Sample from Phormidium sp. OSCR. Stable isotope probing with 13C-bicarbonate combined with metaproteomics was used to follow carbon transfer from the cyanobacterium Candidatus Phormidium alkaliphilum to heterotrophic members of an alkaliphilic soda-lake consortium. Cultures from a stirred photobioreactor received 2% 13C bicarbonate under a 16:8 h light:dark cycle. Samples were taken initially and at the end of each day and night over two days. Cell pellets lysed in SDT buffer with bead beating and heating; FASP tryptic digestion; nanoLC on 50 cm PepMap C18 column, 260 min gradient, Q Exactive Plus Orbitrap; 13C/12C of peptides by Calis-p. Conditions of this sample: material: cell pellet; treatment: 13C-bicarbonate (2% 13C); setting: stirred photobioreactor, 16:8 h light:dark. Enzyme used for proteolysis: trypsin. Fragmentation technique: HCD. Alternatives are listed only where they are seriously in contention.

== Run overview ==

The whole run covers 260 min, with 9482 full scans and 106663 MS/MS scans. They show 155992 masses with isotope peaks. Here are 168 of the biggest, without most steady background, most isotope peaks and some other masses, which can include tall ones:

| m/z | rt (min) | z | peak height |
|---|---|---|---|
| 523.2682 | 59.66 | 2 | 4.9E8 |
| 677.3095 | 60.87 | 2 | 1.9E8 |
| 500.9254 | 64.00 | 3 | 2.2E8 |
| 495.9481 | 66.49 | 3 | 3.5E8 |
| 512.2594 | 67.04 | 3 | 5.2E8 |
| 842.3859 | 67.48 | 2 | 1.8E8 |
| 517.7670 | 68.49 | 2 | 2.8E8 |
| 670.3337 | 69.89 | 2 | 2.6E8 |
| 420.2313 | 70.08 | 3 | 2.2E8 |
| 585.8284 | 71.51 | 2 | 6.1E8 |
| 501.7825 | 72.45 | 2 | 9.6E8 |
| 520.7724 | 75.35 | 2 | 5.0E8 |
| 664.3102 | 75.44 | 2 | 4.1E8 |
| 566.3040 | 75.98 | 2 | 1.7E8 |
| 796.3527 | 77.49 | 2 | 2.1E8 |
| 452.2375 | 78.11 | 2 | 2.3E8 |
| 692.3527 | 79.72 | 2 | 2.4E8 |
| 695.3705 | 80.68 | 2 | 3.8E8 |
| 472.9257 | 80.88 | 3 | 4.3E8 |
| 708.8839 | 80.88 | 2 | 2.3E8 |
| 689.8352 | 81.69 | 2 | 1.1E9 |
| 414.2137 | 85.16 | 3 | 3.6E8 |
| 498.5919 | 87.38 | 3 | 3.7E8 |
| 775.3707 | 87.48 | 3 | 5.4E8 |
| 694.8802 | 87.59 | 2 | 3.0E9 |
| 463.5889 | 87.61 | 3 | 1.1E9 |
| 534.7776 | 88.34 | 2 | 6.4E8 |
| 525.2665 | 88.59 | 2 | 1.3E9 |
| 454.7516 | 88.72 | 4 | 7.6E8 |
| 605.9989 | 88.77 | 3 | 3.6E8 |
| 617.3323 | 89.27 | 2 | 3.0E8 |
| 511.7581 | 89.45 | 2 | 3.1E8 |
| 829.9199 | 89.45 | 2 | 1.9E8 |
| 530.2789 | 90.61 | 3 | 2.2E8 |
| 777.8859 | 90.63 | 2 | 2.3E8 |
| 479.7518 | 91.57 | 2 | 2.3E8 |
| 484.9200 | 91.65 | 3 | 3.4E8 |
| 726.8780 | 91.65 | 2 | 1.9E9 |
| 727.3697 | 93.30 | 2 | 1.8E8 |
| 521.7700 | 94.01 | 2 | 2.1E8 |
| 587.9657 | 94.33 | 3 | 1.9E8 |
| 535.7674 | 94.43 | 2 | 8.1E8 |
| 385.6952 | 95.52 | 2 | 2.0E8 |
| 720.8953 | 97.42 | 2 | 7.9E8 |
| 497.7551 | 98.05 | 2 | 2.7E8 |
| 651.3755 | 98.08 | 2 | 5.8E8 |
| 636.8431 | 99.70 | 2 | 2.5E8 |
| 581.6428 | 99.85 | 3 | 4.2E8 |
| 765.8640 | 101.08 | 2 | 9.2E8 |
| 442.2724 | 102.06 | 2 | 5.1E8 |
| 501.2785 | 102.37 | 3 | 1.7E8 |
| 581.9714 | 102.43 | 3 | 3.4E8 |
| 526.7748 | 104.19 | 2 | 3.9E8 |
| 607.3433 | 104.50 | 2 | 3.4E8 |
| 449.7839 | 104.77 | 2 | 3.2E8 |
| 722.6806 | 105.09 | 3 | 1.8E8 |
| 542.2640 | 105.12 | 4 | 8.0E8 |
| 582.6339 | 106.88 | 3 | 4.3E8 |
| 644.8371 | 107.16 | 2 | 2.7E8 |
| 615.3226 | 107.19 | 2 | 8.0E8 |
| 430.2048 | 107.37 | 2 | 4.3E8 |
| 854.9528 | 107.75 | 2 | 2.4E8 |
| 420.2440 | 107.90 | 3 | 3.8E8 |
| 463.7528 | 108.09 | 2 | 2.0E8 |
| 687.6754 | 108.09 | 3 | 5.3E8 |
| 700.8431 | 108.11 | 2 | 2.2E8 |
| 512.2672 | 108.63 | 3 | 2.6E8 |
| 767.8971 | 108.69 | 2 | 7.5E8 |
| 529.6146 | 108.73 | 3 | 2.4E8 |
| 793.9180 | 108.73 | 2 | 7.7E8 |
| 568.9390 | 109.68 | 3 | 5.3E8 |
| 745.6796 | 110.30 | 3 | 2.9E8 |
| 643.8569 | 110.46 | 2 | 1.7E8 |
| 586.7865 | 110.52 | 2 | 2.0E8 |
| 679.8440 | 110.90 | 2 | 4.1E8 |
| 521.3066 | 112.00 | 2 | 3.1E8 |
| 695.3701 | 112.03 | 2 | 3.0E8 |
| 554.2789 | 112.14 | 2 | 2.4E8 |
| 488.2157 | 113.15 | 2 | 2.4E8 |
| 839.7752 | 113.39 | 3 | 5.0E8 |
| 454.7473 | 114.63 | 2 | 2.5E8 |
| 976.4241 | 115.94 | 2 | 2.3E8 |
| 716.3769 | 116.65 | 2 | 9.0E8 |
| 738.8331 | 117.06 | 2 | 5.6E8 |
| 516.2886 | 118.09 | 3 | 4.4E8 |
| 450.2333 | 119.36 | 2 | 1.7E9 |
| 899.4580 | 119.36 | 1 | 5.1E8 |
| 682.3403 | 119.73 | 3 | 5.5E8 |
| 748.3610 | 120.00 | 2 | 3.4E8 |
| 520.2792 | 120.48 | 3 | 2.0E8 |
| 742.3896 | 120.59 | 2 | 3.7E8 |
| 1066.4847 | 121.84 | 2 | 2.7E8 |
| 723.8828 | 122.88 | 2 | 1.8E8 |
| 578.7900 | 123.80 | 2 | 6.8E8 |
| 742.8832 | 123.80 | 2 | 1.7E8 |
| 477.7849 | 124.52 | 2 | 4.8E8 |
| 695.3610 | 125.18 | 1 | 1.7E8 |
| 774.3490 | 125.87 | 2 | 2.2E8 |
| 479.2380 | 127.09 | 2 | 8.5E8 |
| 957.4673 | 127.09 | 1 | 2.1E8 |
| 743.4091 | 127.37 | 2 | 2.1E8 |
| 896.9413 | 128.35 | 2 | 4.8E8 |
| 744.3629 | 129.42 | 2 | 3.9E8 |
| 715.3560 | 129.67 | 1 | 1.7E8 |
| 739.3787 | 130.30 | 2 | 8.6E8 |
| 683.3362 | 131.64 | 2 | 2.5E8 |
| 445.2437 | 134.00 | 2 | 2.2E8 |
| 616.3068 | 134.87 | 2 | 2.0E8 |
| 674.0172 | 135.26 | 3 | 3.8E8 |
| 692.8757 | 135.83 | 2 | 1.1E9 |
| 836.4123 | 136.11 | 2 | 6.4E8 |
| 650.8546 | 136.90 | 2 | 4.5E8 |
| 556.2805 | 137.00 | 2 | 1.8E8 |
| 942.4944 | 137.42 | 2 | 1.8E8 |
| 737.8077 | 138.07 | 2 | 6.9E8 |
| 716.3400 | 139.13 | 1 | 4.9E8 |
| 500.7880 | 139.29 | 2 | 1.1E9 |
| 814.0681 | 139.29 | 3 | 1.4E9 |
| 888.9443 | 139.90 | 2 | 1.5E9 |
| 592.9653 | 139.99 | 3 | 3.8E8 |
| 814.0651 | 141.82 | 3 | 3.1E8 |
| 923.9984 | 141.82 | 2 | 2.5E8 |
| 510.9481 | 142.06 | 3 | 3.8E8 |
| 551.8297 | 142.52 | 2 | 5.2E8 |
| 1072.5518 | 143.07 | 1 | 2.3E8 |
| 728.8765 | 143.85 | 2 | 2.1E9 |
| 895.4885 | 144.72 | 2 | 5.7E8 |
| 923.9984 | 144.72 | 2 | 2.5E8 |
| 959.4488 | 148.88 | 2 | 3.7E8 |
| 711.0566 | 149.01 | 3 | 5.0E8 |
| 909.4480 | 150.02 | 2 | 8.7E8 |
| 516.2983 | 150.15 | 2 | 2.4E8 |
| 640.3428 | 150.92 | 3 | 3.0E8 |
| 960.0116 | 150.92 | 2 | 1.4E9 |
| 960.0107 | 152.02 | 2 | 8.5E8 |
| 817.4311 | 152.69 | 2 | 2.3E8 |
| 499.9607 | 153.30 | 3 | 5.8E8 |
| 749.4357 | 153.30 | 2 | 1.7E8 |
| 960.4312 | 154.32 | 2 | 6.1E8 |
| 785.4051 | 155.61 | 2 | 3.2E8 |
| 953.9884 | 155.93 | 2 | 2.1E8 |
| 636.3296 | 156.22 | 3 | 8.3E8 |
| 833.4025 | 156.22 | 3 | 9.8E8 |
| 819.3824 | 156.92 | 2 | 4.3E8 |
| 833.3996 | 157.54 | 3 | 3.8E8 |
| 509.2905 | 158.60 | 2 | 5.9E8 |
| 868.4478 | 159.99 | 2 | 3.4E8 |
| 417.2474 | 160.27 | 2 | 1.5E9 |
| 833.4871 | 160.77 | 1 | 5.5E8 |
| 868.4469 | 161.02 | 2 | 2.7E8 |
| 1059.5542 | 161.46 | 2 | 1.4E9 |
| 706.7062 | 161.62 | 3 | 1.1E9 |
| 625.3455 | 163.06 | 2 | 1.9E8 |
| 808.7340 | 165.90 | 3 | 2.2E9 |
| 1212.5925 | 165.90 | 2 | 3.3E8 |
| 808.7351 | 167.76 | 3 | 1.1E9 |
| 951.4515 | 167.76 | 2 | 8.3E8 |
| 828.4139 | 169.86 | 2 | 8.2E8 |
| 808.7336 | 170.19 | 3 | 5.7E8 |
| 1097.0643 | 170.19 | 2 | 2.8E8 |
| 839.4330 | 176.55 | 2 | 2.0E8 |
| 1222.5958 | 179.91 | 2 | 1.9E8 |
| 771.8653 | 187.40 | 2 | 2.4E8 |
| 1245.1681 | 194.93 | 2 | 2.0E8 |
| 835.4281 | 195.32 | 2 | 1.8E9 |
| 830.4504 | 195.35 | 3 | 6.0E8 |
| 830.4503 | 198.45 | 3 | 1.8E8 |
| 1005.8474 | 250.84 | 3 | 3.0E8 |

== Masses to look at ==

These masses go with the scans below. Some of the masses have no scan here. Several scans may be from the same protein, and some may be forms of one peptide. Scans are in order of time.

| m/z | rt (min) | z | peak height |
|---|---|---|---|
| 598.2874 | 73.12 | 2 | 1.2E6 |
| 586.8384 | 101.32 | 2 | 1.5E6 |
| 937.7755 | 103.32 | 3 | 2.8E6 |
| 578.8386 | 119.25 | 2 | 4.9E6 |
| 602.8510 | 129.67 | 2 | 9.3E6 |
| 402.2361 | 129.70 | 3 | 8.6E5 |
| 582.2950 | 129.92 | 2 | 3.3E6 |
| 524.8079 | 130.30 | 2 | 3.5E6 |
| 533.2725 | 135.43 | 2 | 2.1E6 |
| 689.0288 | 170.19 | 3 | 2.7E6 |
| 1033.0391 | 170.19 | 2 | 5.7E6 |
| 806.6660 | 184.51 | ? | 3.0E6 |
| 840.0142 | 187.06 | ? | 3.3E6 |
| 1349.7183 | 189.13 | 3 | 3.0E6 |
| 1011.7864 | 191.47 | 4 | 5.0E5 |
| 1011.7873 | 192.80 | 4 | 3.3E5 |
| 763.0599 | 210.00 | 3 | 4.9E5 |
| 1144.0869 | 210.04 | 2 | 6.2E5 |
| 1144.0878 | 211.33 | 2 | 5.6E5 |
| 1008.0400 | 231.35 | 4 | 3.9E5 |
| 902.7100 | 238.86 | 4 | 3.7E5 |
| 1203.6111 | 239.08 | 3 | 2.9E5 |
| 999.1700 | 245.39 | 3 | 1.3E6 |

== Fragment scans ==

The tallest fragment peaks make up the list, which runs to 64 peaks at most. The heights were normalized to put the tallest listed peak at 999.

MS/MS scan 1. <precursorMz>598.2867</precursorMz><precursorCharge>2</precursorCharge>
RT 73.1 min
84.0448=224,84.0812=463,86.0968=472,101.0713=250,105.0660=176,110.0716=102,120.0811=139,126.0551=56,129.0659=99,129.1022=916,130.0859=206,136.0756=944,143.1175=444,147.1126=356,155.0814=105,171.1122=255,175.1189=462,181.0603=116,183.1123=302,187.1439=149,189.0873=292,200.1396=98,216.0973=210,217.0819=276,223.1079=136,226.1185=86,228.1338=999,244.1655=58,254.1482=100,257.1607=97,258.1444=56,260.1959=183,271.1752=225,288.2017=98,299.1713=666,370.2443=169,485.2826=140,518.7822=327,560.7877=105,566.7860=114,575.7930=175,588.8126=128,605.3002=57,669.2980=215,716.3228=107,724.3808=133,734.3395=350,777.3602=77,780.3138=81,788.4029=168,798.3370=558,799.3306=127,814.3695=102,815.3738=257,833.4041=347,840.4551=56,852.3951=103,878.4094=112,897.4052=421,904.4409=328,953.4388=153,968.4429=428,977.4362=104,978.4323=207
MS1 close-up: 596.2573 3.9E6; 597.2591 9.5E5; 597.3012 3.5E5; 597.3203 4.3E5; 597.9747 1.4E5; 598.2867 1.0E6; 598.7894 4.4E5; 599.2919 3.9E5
Plausible peptides:
#1 AGVAVEM(ox)M(ox)DLK - 99%
Explained peaks:
84.0448	immonium E-H2O
84.0812	immonium K-NH3
86.0968	immonium L/I
101.0713	a2
129.0659	b2
129.1022	y1-H2O
130.0859	y1-NH3
147.1126	y1
200.1396	a3
228.1338	b3
260.1959	y2
271.1752	a4
299.1713	b4
605.3002	y5-CH4SO
669.2980	y5
734.3395	y6-CH4SO
798.3370	y6
833.4041	y7-CH4SO
897.4052	y7
904.4409	y8-CH4SO
968.4429	y8

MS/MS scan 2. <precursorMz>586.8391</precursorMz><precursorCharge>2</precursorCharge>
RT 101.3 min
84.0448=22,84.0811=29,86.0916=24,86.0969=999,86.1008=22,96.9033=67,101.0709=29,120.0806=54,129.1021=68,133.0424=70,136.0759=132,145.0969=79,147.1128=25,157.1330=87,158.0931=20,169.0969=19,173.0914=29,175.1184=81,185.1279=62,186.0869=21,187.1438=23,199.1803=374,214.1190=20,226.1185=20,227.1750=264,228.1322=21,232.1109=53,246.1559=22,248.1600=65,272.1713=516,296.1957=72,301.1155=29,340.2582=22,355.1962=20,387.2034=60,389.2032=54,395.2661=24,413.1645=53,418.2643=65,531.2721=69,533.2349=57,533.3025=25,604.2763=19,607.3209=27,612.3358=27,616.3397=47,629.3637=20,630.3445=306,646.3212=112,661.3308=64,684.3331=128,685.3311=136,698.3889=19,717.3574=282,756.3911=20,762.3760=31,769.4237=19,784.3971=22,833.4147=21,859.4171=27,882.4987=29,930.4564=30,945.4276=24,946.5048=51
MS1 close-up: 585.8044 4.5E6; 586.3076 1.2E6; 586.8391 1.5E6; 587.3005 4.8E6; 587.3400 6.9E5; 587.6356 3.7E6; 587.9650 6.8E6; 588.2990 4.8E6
Plausible peptides:
#1 LILATGGPGM(ox)VK - 90%
Explained peaks:
84.0811	immonium K-NH3
86.0969	immonium L/I
129.1021	y1-H2O
147.1128	y1
199.1803	a2
227.1750	b2
340.2582	b3
661.3308	y7
762.3760	y8
833.4147	y9
882.4987	y10-CH4SO
946.5048	y10

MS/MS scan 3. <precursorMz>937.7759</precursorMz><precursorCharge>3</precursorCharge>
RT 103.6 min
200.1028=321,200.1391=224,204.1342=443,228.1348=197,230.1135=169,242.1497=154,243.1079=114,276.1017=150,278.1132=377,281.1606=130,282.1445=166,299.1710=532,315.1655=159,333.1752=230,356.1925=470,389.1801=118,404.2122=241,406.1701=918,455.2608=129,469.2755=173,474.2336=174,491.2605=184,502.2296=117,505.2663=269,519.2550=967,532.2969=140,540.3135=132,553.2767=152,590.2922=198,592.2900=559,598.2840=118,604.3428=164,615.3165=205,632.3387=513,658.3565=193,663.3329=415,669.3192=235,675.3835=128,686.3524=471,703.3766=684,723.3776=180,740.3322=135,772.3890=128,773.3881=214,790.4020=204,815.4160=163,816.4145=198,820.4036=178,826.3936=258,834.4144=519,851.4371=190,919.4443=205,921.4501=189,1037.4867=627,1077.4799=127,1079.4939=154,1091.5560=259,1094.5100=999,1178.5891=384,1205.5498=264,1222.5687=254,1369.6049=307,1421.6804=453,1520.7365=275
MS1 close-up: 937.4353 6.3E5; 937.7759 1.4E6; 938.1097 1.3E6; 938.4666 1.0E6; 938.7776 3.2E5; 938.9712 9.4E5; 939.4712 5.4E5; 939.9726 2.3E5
Plausible peptides: none found

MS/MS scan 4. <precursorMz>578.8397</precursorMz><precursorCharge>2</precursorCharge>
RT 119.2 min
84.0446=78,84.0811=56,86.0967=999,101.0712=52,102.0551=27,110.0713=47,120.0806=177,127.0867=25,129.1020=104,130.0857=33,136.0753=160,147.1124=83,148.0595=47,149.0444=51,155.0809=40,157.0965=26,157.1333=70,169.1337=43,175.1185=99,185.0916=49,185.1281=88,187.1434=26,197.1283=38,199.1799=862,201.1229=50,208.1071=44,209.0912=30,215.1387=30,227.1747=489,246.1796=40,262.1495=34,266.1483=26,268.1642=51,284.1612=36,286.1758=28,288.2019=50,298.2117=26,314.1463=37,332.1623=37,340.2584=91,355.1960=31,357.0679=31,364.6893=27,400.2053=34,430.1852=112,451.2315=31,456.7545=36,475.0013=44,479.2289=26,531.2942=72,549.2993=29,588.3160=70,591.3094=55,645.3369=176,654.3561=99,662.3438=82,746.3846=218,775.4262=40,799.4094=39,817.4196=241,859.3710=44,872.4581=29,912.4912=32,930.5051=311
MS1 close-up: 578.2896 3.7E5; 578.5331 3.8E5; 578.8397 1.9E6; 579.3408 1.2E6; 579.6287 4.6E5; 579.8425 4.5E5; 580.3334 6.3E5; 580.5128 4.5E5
Compared with scan 2, this peptide measures about 16.00 Da lighter. The peaks in common include that scan's b2, b3 and y1. Moved by the same mass: that scan's y7 to 645.3369, y8 to 746.3846, y9 to 817.4196, y10 to 930.5051.
Plausible peptides:
#1 LILATGGPGMVK - 99%
Explained peaks:
84.0811	immonium K-NH3
86.0967	immonium L/I
127.0867	internal GP-CO
129.1020	y1-H2O
130.0857	y1-NH3
147.1124	y1
155.0809	internal GP
157.1333	internal LA-CO
185.1281	internal LA
199.1799	a2
227.1747	b2
246.1796	y2
268.1642	internal LAT-H2O
286.1758	internal LAT
298.2117	internal ILA
340.2584	b3
364.6893	y8-H2O++
400.2053	y9-H2O++
456.7545	y10-H2O++
531.2942	y5
588.3160	y6
645.3369	y7
746.3846	y8
799.4094	y9-H2O
817.4196	y9
912.4912	y10-H2O
930.5051	y10

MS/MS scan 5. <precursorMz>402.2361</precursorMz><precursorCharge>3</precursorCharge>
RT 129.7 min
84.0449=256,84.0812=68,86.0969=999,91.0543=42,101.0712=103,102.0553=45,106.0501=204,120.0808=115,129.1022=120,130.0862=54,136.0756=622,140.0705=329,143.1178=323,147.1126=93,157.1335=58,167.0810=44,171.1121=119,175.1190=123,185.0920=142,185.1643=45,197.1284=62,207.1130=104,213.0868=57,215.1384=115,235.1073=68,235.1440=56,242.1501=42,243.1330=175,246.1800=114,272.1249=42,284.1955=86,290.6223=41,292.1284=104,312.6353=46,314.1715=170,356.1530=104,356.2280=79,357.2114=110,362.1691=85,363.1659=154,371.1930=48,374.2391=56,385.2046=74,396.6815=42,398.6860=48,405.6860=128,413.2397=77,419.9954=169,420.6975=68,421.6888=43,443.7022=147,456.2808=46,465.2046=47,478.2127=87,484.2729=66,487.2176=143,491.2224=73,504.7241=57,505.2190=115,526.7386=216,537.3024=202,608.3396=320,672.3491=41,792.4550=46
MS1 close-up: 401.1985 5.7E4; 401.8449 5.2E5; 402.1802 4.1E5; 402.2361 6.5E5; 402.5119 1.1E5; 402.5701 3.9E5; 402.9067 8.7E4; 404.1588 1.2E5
Plausible peptides:
#1 AVLEAIAYQVK - 99%
Explained peaks:
84.0449	immonium E-H2O
84.0812	immonium K-NH3
86.0969	immonium L/I
101.0712	immonium Q
102.0553	immonium E
129.1022	y1-H2O
130.0862	y1-NH3
136.0756	immonium Y
143.1178	a2
147.1126	y1
171.1121	b2
207.1130	internal AY-CO
215.1384	internal LE-CO
235.1073	internal AY
243.1330	internal LE
246.1800	y2
284.1955	b3
292.1284	internal YQ
314.1715	internal LEA
356.2280	y3-H2O
357.2114	y3-NH3
363.1659	internal AYQ
374.2391	y3
385.2046	internal EAIA
413.2397	b4
456.2808	a5
484.2729	b5
537.3024	y4
608.3396	y5
792.4550	y7

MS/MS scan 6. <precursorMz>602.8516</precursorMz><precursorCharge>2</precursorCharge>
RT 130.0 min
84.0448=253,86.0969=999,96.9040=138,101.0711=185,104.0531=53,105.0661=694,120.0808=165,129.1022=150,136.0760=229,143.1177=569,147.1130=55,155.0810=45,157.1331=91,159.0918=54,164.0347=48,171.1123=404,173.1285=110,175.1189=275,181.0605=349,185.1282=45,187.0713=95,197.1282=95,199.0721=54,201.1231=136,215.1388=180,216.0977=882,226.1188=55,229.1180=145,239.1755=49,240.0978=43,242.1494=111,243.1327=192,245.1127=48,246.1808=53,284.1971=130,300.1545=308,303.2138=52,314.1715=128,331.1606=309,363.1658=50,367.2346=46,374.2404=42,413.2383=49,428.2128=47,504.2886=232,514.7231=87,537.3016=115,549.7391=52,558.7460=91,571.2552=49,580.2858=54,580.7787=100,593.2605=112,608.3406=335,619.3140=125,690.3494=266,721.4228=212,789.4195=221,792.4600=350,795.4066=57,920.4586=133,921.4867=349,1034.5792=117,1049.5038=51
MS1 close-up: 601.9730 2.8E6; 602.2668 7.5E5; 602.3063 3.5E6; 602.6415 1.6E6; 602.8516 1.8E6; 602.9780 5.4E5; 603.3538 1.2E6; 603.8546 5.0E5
The same neutral mass as scan 5, at another charge and at about the same time. Shared peaks include that scan's b3, b4, y1, y2, y3, y4, y5 and y7.
Plausible peptides:
#1 AVLEAIAYQVK - 99%
Explained peaks:
84.0448	immonium E-H2O
86.0969	immonium L/I
101.0711	immonium Q
129.1022	y1-H2O
136.0760	immonium Y
143.1177	a2
147.1130	y1
171.1123	b2
246.1808	y2
284.1971	b3
314.1715	internal LEA
363.1658	internal AYQ
374.2404	y3
413.2383	b4
537.3016	y4
608.3406	y5
721.4228	y6
792.4600	y7
1034.5792	y9

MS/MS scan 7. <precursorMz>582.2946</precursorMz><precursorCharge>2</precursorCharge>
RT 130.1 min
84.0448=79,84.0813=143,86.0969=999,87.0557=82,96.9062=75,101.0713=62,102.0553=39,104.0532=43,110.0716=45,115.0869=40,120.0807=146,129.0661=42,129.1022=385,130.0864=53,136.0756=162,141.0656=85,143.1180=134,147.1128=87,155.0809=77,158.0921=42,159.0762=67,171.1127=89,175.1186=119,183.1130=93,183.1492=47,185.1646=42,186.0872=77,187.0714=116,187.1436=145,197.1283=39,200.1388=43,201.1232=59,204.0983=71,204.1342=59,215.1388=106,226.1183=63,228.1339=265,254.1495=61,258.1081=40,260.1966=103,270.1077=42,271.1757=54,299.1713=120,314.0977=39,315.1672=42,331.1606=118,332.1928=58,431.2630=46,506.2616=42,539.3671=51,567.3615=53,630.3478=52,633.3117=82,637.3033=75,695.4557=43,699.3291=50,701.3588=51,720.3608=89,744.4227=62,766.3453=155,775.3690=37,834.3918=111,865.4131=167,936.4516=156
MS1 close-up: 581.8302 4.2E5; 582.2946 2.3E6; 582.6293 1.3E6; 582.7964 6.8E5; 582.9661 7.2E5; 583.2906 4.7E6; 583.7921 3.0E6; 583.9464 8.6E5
Against scan 1, this peptide measures about 31.98 Da lighter. Recurring here: that scan's b2, b3, b4, y1 and y2. Moved by the same mass: scan 1's y5 to 637.3033, y6 to 766.3453, y7 to 865.4131, y8 to 936.4516.
Plausible peptides:
#1 AGVAVEMMDLK - 99%
Explained peaks:
84.0448	immonium E-H2O
84.0813	immonium K-NH3
86.0969	immonium L/I
101.0713	a2
102.0553	immonium E
104.0532	immonium M
129.0661	b2
129.1022	y1-H2O
130.0864	y1-NH3
147.1128	y1
200.1388	a3
228.1339	b3
260.1966	y2
271.1757	a4
299.1713	b4
506.2616	y4
637.3033	y5
766.3453	y6
865.4131	y7
936.4516	y8

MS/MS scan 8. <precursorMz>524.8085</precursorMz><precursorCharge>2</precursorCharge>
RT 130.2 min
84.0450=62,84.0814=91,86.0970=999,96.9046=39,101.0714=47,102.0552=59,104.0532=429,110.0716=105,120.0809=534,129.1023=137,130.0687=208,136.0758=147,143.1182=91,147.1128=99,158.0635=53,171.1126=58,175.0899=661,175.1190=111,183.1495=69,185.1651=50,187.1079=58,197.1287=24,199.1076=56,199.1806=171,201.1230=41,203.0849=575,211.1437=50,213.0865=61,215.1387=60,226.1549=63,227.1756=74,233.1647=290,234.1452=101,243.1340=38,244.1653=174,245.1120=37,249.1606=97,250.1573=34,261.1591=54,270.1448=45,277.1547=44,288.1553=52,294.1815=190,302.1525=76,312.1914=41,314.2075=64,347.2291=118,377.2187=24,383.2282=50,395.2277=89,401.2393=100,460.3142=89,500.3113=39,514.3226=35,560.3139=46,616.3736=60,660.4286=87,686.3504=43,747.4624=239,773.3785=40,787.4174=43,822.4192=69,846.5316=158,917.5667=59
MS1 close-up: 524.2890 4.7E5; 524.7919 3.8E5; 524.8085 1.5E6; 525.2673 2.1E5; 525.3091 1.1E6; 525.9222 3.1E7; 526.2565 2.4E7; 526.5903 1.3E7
Plausible peptides:
#1 MAVSSILLSK - 99%
Explained peaks:
84.0814	immonium K-NH3
86.0970	immonium L/I
104.0532	immonium M
129.1023	y1-H2O
143.1182	internal AV-CO
147.1128	y1
171.1126	internal AV
175.0899	a2
187.1079	internal VS
199.1806	internal IL-CO
201.1230	internal SI
203.0849	b2
227.1756	internal IL
234.1452	y2
270.1448	internal SSI-H2O
288.1553	internal SSI
302.1525	b3
314.2075	internal SIL
347.2291	y3
401.2393	internal SSIL
460.3142	y4
660.4286	y6
747.4624	y7
846.5316	y8
917.5667	y9

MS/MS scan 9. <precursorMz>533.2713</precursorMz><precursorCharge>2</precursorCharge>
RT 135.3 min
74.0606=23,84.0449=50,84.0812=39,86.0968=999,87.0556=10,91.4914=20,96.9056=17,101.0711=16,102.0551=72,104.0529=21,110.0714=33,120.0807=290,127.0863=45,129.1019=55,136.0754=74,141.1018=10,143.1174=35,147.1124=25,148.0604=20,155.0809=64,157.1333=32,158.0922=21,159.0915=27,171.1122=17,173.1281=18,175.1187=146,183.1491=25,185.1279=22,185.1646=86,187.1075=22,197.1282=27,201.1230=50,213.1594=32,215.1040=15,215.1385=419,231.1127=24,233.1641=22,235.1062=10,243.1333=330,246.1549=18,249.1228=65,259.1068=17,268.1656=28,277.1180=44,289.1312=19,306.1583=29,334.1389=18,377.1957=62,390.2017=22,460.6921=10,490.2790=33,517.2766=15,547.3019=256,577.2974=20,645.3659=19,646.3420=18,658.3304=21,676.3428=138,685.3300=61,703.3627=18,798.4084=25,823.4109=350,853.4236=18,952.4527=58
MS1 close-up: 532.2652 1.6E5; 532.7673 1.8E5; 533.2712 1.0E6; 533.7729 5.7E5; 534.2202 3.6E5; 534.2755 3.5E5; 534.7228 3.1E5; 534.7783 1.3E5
Plausible peptides:
#1 IEFEGLAMR - 99%
Explained peaks:
84.0449	immonium E-H2O
86.0968	immonium L/I
102.0551	immonium E
104.0529	immonium M
120.0807	immonium F
143.1174	internal GL-CO
157.1333	internal LA-CO
158.0922	y1-NH3
171.1122	internal GL
175.1187	y1
185.1279	internal LA
215.1385	a2
243.1333	b2
249.1228	internal EF-CO
259.1068	internal EF-H2O
277.1180	internal EF
289.1312	y2-NH3
306.1583	y2
334.1389	internal FEG
377.1957	y3
390.2017	b3
490.2790	y4
547.3019	y5
658.3304	y6-H2O
676.3428	y6
823.4109	y7
952.4527	y8

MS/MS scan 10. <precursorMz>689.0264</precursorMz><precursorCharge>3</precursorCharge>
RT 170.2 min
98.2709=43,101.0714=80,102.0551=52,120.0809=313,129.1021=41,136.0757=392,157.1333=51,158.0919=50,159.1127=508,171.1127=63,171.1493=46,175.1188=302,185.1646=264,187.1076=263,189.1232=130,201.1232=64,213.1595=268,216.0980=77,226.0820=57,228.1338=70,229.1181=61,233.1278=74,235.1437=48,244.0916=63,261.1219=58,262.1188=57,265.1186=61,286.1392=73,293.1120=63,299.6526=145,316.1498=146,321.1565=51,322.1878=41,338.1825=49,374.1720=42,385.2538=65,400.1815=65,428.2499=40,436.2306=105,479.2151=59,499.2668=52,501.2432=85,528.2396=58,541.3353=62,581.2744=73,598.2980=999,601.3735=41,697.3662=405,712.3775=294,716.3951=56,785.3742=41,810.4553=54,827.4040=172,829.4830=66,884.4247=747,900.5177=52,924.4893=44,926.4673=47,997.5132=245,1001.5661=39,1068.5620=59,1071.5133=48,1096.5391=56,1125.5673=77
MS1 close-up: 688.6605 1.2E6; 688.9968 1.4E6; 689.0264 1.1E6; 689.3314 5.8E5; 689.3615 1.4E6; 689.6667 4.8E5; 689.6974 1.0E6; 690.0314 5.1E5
Plausible peptides:
#1 VLINTPSSQGAIGDLYNFR - 99%
Explained peaks:
101.0714	immonium Q
120.0809	immonium F
136.0757	immonium Y
158.0919	y1-NH3
171.1127	internal IG
175.1188	y1
185.1646	a2
201.1232	internal DL-CO
213.1595	b2
216.0980	internal NT
228.1338	internal IN
229.1181	internal DL
262.1188	internal NF
286.1392	internal TPS
322.1878	y2
400.1815	internal NTPS
436.2306	y3
528.2396	internal PSSQGA
541.3353	b5
712.3775	y5
827.4040	y6
884.4247	y7
1068.5620	b11
1125.5673	y10

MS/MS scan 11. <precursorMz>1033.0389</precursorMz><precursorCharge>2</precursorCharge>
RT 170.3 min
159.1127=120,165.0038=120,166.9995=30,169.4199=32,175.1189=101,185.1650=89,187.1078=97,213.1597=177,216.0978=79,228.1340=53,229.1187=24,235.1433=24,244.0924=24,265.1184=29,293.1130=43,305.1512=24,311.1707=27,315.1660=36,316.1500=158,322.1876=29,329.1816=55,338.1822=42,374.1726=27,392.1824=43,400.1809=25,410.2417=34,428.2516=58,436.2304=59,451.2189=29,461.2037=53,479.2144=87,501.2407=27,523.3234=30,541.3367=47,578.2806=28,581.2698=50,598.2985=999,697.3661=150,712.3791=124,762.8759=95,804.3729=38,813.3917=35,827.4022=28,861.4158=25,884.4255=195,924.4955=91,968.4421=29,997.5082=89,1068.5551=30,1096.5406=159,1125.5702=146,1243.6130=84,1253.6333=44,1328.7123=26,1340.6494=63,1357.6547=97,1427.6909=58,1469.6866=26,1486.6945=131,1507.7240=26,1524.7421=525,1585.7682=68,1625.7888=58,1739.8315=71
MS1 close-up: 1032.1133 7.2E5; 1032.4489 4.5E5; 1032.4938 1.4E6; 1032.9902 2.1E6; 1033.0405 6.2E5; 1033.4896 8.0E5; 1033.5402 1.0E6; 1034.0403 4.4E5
Same neutral mass as scan 10, at another charge and at about the same time. Shared peaks include scan 10's b5, y1, y2, y3, y5, y6, y7 and y10.
Plausible peptides:
#1 VLINTPSSQGAIGDLYNFR - 99%
Explained peaks:
175.1189	y1
185.1650	a2
213.1597	b2
311.1707	internal INT-H2O
322.1876	y2
329.1816	internal INT
392.1824	internal DLY
400.1809	internal NTPS
436.2304	y3
523.3234	b5-H2O
541.3367	b5
712.3791	y5
762.8759	y14++
813.3917	y15++
827.4022	y6
861.4158	y16-H2O++
884.4255	y7
997.5082	y8
1125.5702	y10
1253.6333	y11
1340.6494	y12
1427.6909	y13
1507.7240	y14-NH3
1524.7421	y14
1625.7888	y15
1739.8315	y16

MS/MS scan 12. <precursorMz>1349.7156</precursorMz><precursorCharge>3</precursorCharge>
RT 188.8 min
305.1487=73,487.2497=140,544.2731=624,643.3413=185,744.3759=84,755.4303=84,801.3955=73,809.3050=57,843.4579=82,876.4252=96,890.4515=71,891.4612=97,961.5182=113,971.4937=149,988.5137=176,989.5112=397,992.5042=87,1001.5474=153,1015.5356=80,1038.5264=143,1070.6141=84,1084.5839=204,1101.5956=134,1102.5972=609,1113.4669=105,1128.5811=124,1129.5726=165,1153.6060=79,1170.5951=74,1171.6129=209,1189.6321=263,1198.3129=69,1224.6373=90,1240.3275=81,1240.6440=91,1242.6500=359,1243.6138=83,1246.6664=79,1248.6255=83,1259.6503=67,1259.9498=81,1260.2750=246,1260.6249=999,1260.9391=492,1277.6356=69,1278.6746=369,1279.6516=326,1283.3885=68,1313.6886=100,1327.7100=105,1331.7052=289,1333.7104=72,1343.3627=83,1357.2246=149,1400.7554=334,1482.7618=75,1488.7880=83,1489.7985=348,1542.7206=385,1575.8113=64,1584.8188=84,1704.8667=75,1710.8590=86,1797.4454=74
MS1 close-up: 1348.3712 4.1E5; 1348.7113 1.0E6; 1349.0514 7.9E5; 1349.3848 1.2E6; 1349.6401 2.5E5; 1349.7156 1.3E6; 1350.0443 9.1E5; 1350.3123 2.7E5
Plausible peptides:
#1 VLN(deam)GLKETYNSLGVPVGSTVQAIQAM(ox)KDVTASLVGPDAGK via the M+2 peak - 85%
Explained peaks:
487.2497	y5
544.2731	y6
643.3413	y7
744.3759	y15-NH3++
755.4303	b7
843.4579	y9
1001.5474	b9-H2O
1015.5356	y11
1171.6129	b23++
1246.6664	y26-CH4SO++
1278.6746	y26++
1327.7100	prec-CH4SO+++
1333.7104	b12
1343.3627	prec-NH3+++
1489.7985	b14
1575.8113	y16

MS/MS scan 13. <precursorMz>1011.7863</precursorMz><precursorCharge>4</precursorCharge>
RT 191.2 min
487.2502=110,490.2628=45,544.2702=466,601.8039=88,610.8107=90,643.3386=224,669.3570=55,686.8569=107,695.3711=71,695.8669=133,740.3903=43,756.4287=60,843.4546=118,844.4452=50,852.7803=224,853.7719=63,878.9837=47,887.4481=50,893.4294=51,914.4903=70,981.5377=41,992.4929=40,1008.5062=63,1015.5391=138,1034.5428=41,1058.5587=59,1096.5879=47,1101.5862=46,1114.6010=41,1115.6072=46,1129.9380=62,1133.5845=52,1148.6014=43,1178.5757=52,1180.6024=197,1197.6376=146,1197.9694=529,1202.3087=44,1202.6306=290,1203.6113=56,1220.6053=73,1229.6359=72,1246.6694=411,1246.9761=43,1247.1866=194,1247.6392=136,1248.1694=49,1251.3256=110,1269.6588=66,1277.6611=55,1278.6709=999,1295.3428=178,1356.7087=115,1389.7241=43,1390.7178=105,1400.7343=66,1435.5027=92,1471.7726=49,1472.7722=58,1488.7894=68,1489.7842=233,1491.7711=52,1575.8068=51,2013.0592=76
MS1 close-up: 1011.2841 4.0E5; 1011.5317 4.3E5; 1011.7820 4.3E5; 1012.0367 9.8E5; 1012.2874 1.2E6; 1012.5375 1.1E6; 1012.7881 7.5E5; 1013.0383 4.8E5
Plausible peptides:
#1 VLNGLKETYNSLGVPVGSTVQAIQAM(ox)KDVTASLVGPDAGK - 90%
Explained peaks:
487.2502	y5
544.2702	y6
601.8039	b11-NH3++
643.3386	y7
686.8569	b13-NH3++
695.3711	b13++
756.4287	y8
843.4546	y9
852.7803	y26+++
914.4903	y10
1015.5391	y11
1096.5879	y12-H2O
1114.6010	y12
1115.6072	y12 isotope
1148.6014	y24-CH4SO++
1180.6024	y24++
1229.6359	y13
1246.6694	y26-CH4SO++
1269.6588	y26-H2O++
1278.6709	y26++
1356.7087	y28++
1389.7241	b13
1471.7726	b14-NH3
1472.7722	b14-NH3 isotope
1488.7894	b14
1575.8068	y16

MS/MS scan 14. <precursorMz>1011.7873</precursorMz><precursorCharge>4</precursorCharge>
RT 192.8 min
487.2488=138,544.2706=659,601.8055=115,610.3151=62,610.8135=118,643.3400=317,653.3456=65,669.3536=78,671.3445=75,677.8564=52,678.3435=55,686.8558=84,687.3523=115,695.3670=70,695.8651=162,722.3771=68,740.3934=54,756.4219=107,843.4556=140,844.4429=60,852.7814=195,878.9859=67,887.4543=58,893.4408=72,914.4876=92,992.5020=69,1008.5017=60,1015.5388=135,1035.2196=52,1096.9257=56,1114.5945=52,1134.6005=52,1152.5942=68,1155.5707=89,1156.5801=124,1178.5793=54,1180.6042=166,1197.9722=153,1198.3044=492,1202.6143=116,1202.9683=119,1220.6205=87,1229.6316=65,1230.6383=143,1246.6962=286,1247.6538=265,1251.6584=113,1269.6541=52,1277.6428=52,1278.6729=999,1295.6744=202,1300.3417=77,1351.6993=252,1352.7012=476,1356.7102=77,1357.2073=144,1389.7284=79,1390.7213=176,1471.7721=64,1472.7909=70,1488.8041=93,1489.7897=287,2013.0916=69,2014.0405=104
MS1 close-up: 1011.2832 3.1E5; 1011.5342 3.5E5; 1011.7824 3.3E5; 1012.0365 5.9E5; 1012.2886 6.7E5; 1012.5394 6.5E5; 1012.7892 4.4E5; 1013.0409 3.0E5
Same precursor as scan 13, but 2 min later. The peaks in common include scan 13's y10, y11, y12, y13, y24++, y26++, y26+++ and y28++.
Plausible peptides:
#1 VLNGLKETYNSLGVPVGSTVQAIQAM(ox)KDVTASLVGPDAGK - 90%
Explained peaks:
487.2488	y5
544.2706	y6
601.8055	b11-NH3++
610.3151	b11++
643.3400	y7
686.8558	b13-NH3++
687.3523	b13-NH3++ isotope
695.3670	b13++
756.4219	y8
843.4556	y9
852.7814	y26+++
914.4876	y10
1015.5388	y11
1114.5945	y12
1134.6005	b33+++
1180.6042	y24++
1202.6143	b11-NH3
1229.6316	y13
1269.6541	y26-H2O++
1278.6729	y26++
1356.7102	y28++
1357.2073	y28++ isotope
1389.7284	b13
1471.7721	b14-NH3
1488.8041	b14

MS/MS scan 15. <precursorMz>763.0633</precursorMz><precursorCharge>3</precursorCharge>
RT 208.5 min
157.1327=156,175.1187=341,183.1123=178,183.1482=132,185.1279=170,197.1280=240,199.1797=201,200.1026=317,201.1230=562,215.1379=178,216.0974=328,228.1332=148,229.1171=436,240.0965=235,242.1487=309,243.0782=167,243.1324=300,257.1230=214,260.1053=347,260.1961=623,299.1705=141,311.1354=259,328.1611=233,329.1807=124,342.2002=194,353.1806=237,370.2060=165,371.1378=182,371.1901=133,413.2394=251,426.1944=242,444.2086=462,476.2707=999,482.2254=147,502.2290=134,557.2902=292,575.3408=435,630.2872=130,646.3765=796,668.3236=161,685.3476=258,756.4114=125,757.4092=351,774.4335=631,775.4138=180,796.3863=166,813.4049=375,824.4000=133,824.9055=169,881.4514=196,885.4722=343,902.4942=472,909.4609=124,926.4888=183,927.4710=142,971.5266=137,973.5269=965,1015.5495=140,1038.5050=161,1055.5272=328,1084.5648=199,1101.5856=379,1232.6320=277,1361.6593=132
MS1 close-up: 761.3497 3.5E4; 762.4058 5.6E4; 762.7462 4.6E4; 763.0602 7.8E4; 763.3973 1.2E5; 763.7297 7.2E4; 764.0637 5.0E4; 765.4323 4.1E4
Plausible peptides:
#1 LDSQLQQLEMQAQQAVSELK - 90%
Explained peaks:
200.1026	internal QA
201.1230	a2
215.1379	internal LE-CO
216.0974	internal SQ
229.1171	b2
242.1487	internal QL
243.1324	internal LE
257.1230	internal QQ
260.1053	internal MQ
260.1961	y2
299.1705	internal QAV
328.1611	internal QAQ
329.1807	internal SQL
353.1806	internal QLE-H2O
370.2060	internal QLQ
371.1901	internal QLE
426.1944	b4-H2O
444.2086	b4
476.2707	y4
502.2290	internal QLEM
557.2902	b5
575.3408	y5
646.3765	y6
668.3236	b6-NH3
685.3476	b6
756.4114	y7-H2O
757.4092	y7-NH3
774.4335	y7
796.3863	b7-NH3
813.4049	b7
885.4722	y8-NH3
902.4942	y8
909.4609	b8-NH3
926.4888	b8
973.5269	y9
1038.5050	b9-NH3
1055.5272	b9
1084.5648	y10-NH3
1101.5856	y10
1232.6320	y11
1361.6593	y12

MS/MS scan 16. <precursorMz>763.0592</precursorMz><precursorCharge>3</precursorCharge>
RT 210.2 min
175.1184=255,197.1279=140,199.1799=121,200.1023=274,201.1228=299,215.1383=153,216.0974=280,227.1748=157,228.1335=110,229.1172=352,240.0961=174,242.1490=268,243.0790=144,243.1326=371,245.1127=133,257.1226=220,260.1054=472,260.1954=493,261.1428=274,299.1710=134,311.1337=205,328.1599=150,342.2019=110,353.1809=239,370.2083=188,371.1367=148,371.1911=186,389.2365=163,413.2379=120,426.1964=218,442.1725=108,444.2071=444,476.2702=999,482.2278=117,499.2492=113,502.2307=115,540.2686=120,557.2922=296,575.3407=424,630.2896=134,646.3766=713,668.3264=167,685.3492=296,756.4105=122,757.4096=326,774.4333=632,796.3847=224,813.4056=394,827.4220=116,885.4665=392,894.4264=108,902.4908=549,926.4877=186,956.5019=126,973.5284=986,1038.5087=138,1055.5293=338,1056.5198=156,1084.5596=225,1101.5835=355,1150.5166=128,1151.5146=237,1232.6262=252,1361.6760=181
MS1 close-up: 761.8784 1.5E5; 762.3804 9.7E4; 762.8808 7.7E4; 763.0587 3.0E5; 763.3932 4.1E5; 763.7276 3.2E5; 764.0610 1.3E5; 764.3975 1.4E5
Same precursor as scan 15, but 2 min later. Recurring here: that scan's y5, y6, y7, y8, y9, y10, y11 and y12.
Plausible peptides:
#1 LDSQLQQLEMQAQQAVSELK - 99%
Explained peaks:
200.1023	internal QA
201.1228	a2
215.1383	internal LE-CO
216.0974	internal SQ
229.1172	b2
242.1490	internal QL
243.1326	internal LE
257.1226	internal QQ
260.1054	internal MQ
260.1954	y2
299.1710	internal QAV
328.1599	internal QAQ
353.1809	internal QLE-H2O
370.2083	internal QLQ
371.1911	internal QLE
389.2365	y3
426.1964	b4-H2O
444.2071	b4
476.2702	y4
499.2492	internal QQLE
502.2307	internal QLEM
540.2686	b5-NH3
557.2922	b5
575.3407	y5
646.3766	y6
668.3264	b6-NH3
685.3492	b6
757.4096	y7-NH3
774.4333	y7
796.3847	b7-NH3
813.4056	b7
885.4665	y8-NH3
902.4908	y8
926.4877	b8
956.5019	y9-NH3
973.5284	y9
1038.5087	b9-NH3
1055.5293	b9
1084.5596	y10-NH3
1101.5835	y10
1232.6262	y11
1361.6760	y12

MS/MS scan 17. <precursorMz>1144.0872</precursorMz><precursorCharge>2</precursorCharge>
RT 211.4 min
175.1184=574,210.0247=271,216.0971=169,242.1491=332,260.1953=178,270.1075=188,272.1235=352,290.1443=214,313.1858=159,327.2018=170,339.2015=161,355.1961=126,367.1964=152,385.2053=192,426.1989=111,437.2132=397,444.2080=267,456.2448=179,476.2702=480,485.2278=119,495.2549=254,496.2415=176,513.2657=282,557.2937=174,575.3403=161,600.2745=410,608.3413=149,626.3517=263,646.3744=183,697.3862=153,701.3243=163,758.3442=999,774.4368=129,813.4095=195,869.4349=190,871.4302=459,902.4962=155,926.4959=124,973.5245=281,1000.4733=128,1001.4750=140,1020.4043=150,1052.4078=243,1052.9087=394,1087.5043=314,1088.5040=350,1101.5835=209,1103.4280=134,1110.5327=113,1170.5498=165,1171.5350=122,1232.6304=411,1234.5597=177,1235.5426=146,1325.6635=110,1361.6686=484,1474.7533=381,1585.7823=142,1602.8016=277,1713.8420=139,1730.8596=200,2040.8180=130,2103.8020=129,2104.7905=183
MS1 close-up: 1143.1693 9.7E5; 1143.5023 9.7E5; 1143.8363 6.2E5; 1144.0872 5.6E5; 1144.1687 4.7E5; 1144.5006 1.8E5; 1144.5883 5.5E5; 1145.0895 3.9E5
The same neutral mass as scan 16, in a different charge state. Recurring here: scan 16's y5, y6, y7, y8, y9, y10, y11 and y12.
Plausible peptides:
#1 LDSQLQQLEMQAQQAVSELK - 99%
Explained peaks:
260.1953	y2
426.1989	b4-H2O
444.2080	b4
476.2702	y4
557.2937	b5
575.3403	y5
646.3744	y6
774.4368	y7
813.4095	b7
902.4962	y8
926.4959	b8
973.5245	y9
1101.5835	y10
1232.6304	y11
1361.6686	y12
1474.7533	y13
1585.7823	y14-NH3
1602.8016	y14
1713.8420	y15-NH3
1730.8596	y15

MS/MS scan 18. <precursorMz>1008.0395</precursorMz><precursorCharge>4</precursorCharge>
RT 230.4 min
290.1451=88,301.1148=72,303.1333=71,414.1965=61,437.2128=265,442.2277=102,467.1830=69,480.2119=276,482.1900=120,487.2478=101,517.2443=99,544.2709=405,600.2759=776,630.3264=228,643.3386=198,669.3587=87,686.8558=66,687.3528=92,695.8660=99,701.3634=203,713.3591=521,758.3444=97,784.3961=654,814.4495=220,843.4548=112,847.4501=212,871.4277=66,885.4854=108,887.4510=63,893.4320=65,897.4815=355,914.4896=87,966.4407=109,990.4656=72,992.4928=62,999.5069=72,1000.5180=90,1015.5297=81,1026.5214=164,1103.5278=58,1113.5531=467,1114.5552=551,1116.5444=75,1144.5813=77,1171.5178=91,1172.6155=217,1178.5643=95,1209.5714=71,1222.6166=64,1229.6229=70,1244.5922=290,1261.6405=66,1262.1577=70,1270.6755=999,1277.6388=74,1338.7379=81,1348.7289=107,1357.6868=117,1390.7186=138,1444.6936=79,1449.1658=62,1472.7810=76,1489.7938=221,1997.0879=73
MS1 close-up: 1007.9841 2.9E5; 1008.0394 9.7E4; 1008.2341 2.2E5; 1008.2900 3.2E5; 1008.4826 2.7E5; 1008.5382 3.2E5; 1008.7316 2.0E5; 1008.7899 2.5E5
Against scan 13, this peptide measures about 14.99 Da lighter. The peaks in common include that scan's y5, y6, y7, y9, y10, y11 and y13.
Plausible peptides:
#1 VLN(deam)GLKETYNSLGVPVGSTVQAIQAMKDVTASLVGPDAGK - 65%
#2 VLNGLKETYN(deam)SLGVPVGSTVQAIQAMKDVTASLVGPDAGK - 10%
Explained peaks, assuming the first:
442.2277	internal PVGST
487.2478	y5
544.2709	y6
643.3386	y7
686.8558	b13-H2O++
687.3528	b13-NH3++
695.8660	b13++
843.4548	y9
847.4501	y26+++
897.4815	y10-NH3
914.4896	y10
1000.5180	y20++
1015.5297	y11
1116.5444	b10-NH3
1172.6155	y24++
1229.6229	y13
1262.1577	b25-H2O++
1270.6755	y26++
1348.7289	y28++
1390.7186	b13
1472.7810	b14-NH3
1489.7938	b14

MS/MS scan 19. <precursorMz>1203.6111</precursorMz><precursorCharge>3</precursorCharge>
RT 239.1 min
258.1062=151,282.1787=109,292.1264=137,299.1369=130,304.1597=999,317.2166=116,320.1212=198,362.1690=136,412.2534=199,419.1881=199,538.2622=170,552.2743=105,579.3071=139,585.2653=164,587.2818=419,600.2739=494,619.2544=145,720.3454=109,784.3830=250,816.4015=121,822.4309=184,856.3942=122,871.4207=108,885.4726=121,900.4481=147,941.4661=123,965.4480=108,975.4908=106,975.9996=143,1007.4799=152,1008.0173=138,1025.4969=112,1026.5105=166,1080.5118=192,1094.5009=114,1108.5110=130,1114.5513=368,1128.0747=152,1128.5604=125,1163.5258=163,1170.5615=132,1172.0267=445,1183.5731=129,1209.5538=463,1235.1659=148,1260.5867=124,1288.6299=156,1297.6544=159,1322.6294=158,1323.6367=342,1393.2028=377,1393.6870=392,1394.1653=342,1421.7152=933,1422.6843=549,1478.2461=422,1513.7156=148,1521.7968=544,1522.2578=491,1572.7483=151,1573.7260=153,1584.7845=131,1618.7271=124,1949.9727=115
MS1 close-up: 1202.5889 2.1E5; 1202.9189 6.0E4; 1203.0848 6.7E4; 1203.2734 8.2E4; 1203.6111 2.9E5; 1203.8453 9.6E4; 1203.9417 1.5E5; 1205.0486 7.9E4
Plausible peptides:
#1 VFDGFSIGSNDLTQLTLGLDRDSGLVAHIFDER via the M+1 peak - 90%
Explained peaks:
292.1264	internal GFS
304.1597	y2
320.1212	internal FDG
362.1690	b3
419.1881	b4
816.4015	y6
900.4481	y16++
1128.0747	y20++
1235.1659	y22++
1393.2028	y25++
1421.7152	y26++
1478.2461	y27++
1521.7968	b29++

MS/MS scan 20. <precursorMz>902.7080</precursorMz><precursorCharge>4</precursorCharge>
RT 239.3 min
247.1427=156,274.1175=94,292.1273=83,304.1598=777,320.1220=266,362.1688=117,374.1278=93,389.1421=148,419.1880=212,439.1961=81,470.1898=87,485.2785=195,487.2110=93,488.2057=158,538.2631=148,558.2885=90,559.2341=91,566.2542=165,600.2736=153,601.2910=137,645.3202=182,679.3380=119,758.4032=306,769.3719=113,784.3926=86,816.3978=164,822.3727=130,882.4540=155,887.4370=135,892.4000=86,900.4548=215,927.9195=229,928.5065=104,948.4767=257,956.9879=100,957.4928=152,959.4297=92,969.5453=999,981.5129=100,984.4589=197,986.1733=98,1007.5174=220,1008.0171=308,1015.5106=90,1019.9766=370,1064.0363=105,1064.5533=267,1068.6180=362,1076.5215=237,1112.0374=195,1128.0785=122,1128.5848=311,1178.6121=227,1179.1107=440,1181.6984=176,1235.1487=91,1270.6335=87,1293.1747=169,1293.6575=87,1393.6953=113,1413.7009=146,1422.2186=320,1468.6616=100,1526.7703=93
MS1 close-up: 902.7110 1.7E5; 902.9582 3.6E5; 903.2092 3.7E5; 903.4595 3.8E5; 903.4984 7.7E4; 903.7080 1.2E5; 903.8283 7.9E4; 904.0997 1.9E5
Plausible peptides:
#1 VFDGFSIGSNDLTQLTLGLDRDSGLVAHIFDER - 90%
Explained peaks:
247.1427	b2
274.1175	internal GFS-H2O
292.1273	internal GFS
304.1598	y2
320.1220	internal FDG
362.1688	b3
374.1278	internal GSND
419.1880	b4
538.2631	a5
566.2542	b5
679.3380	y5
816.3978	y6
887.4370	y7
892.4000	b9-H2O
900.4548	y16++
948.4767	y17-NH3++
956.9879	y17++
957.4928	y17++ isotope
1007.5174	y18++
1008.0171	y18++ isotope
1128.0785	y20++
1128.5848	y20++ isotope
1178.6121	y21++
1179.1107	y21++ isotope
1235.1487	y22++

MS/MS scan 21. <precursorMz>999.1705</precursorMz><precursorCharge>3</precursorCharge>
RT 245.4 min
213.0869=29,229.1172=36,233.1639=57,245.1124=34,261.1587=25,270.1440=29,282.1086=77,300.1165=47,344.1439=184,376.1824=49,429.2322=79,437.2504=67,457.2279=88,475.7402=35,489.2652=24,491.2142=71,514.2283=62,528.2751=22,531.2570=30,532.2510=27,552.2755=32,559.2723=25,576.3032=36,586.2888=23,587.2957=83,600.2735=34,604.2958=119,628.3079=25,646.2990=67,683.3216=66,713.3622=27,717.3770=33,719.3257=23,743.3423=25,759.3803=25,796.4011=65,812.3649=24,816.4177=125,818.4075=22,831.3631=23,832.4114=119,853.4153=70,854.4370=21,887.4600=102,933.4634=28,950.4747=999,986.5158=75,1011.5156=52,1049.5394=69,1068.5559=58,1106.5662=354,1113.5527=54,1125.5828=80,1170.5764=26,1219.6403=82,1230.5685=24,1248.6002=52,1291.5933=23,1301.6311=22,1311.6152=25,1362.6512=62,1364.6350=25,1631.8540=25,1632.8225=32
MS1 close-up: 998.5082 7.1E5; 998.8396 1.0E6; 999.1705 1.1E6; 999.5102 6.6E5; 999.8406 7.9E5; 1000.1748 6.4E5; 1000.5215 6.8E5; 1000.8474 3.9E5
Plausible peptides:
#1 LDDIFLDPTAFNPDSLLGVPGLMDVYR via the M+2 peak - 98%
Explained peaks:
213.0869	internal DP
229.1172	b2
233.1639	internal IF-CO
261.1587	internal IF
270.1440	internal PTA
282.1086	internal PDS-H2O
300.1165	internal PDS
344.1439	b3
376.1824	internal DIF
429.2322	a4
437.2504	y3
457.2279	b4
475.7402	y8++
489.2652	internal DIFL
491.2142	internal DDIF
514.2283	internal PGLMD
531.2570	internal PTAFN
552.2755	y4
576.3032	a5
586.2888	b5-H2O
587.2957	b5-H2O isotope
604.2958	b5
628.3079	internal PTAFNP
683.3216	y5
717.3770	b6
759.3803	y14-NH3++
796.4011	y6
816.4177	y15++
832.4114	b7
853.4153	y7
950.4747	y8
1049.5394	y9
1106.5662	y10
1219.6403	y11
1248.6002	b11
1362.6512	b12
1631.8540	y15

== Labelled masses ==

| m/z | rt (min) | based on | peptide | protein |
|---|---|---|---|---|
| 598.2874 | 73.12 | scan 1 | AGVAVEM(ox)M(ox)DLK | - |
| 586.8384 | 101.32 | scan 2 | LILATGGPGM(ox)VK | Aldehyde-alcohol dehydrogenase (K9VR00) |
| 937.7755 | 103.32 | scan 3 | no label | - |
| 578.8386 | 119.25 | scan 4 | LILATGGPGMVK | Aldehyde-alcohol dehydrogenase (K9VR00) |
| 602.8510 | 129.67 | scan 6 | AVLEAIAYQVK | - |
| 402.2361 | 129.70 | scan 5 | AVLEAIAYQVK | - |
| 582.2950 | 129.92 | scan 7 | AGVAVEMMDLK | - |
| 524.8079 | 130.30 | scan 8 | MAVSSILLSK | Aldehyde-alcohol dehydrogenase (K9VR00) |
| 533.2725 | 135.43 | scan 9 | IEFEGLAMR | Aldehyde-alcohol dehydrogenase (K9VR00) |
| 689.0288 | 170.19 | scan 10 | VLINTPSSQGAIGDLYNFR | Aldehyde-alcohol dehydrogenase (K9VR00) |
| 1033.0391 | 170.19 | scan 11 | VLINTPSSQGAIGDLYNFR | Aldehyde-alcohol dehydrogenase (K9VR00) |
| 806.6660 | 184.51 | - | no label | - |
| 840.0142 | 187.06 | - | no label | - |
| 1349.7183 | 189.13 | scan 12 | VLN(deam)GLKETYNSLGVPVGSTVQAIQAM(ox)KDVTASLVGPDAGK via the M+2 peak | - |
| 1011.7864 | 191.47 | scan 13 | VLNGLKETYNSLGVPVGSTVQAIQAM(ox)KDVTASLVGPDAGK | - |
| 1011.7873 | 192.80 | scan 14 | VLNGLKETYNSLGVPVGSTVQAIQAM(ox)KDVTASLVGPDAGK | - |
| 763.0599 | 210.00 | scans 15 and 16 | LDSQLQQLEMQAQQAVSELK | - |
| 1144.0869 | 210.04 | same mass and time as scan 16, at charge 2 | LDSQLQQLEMQAQQAVSELK | - |
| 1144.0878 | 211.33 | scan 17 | LDSQLQQLEMQAQQAVSELK | - |
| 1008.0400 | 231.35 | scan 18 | VLN(deam)GLKETYNSLGVPVGSTVQAIQAMKDVTASLVGPDAGK (uncertain) | - |
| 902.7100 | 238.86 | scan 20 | VFDGFSIGSNDLTQLTLGLDRDSGLVAHIFDER | - |
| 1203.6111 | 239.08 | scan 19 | VFDGFSIGSNDLTQLTLGLDRDSGLVAHIFDER via the M+1 peak | - |
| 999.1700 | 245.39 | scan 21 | LDDIFLDPTAFNPDSLLGVPGLMDVYR via the M+2 peak | - |

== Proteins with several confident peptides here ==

- Scans 2, 4, 8, 9, 10 and 11: 4 peptides of Aldehyde-alcohol dehydrogenase (Osc7112_5389, K9VR00, Phormidium nigroviride). These scans cover residues 189-200, 229-238, 393-411 and 561-569 of its 876 residues.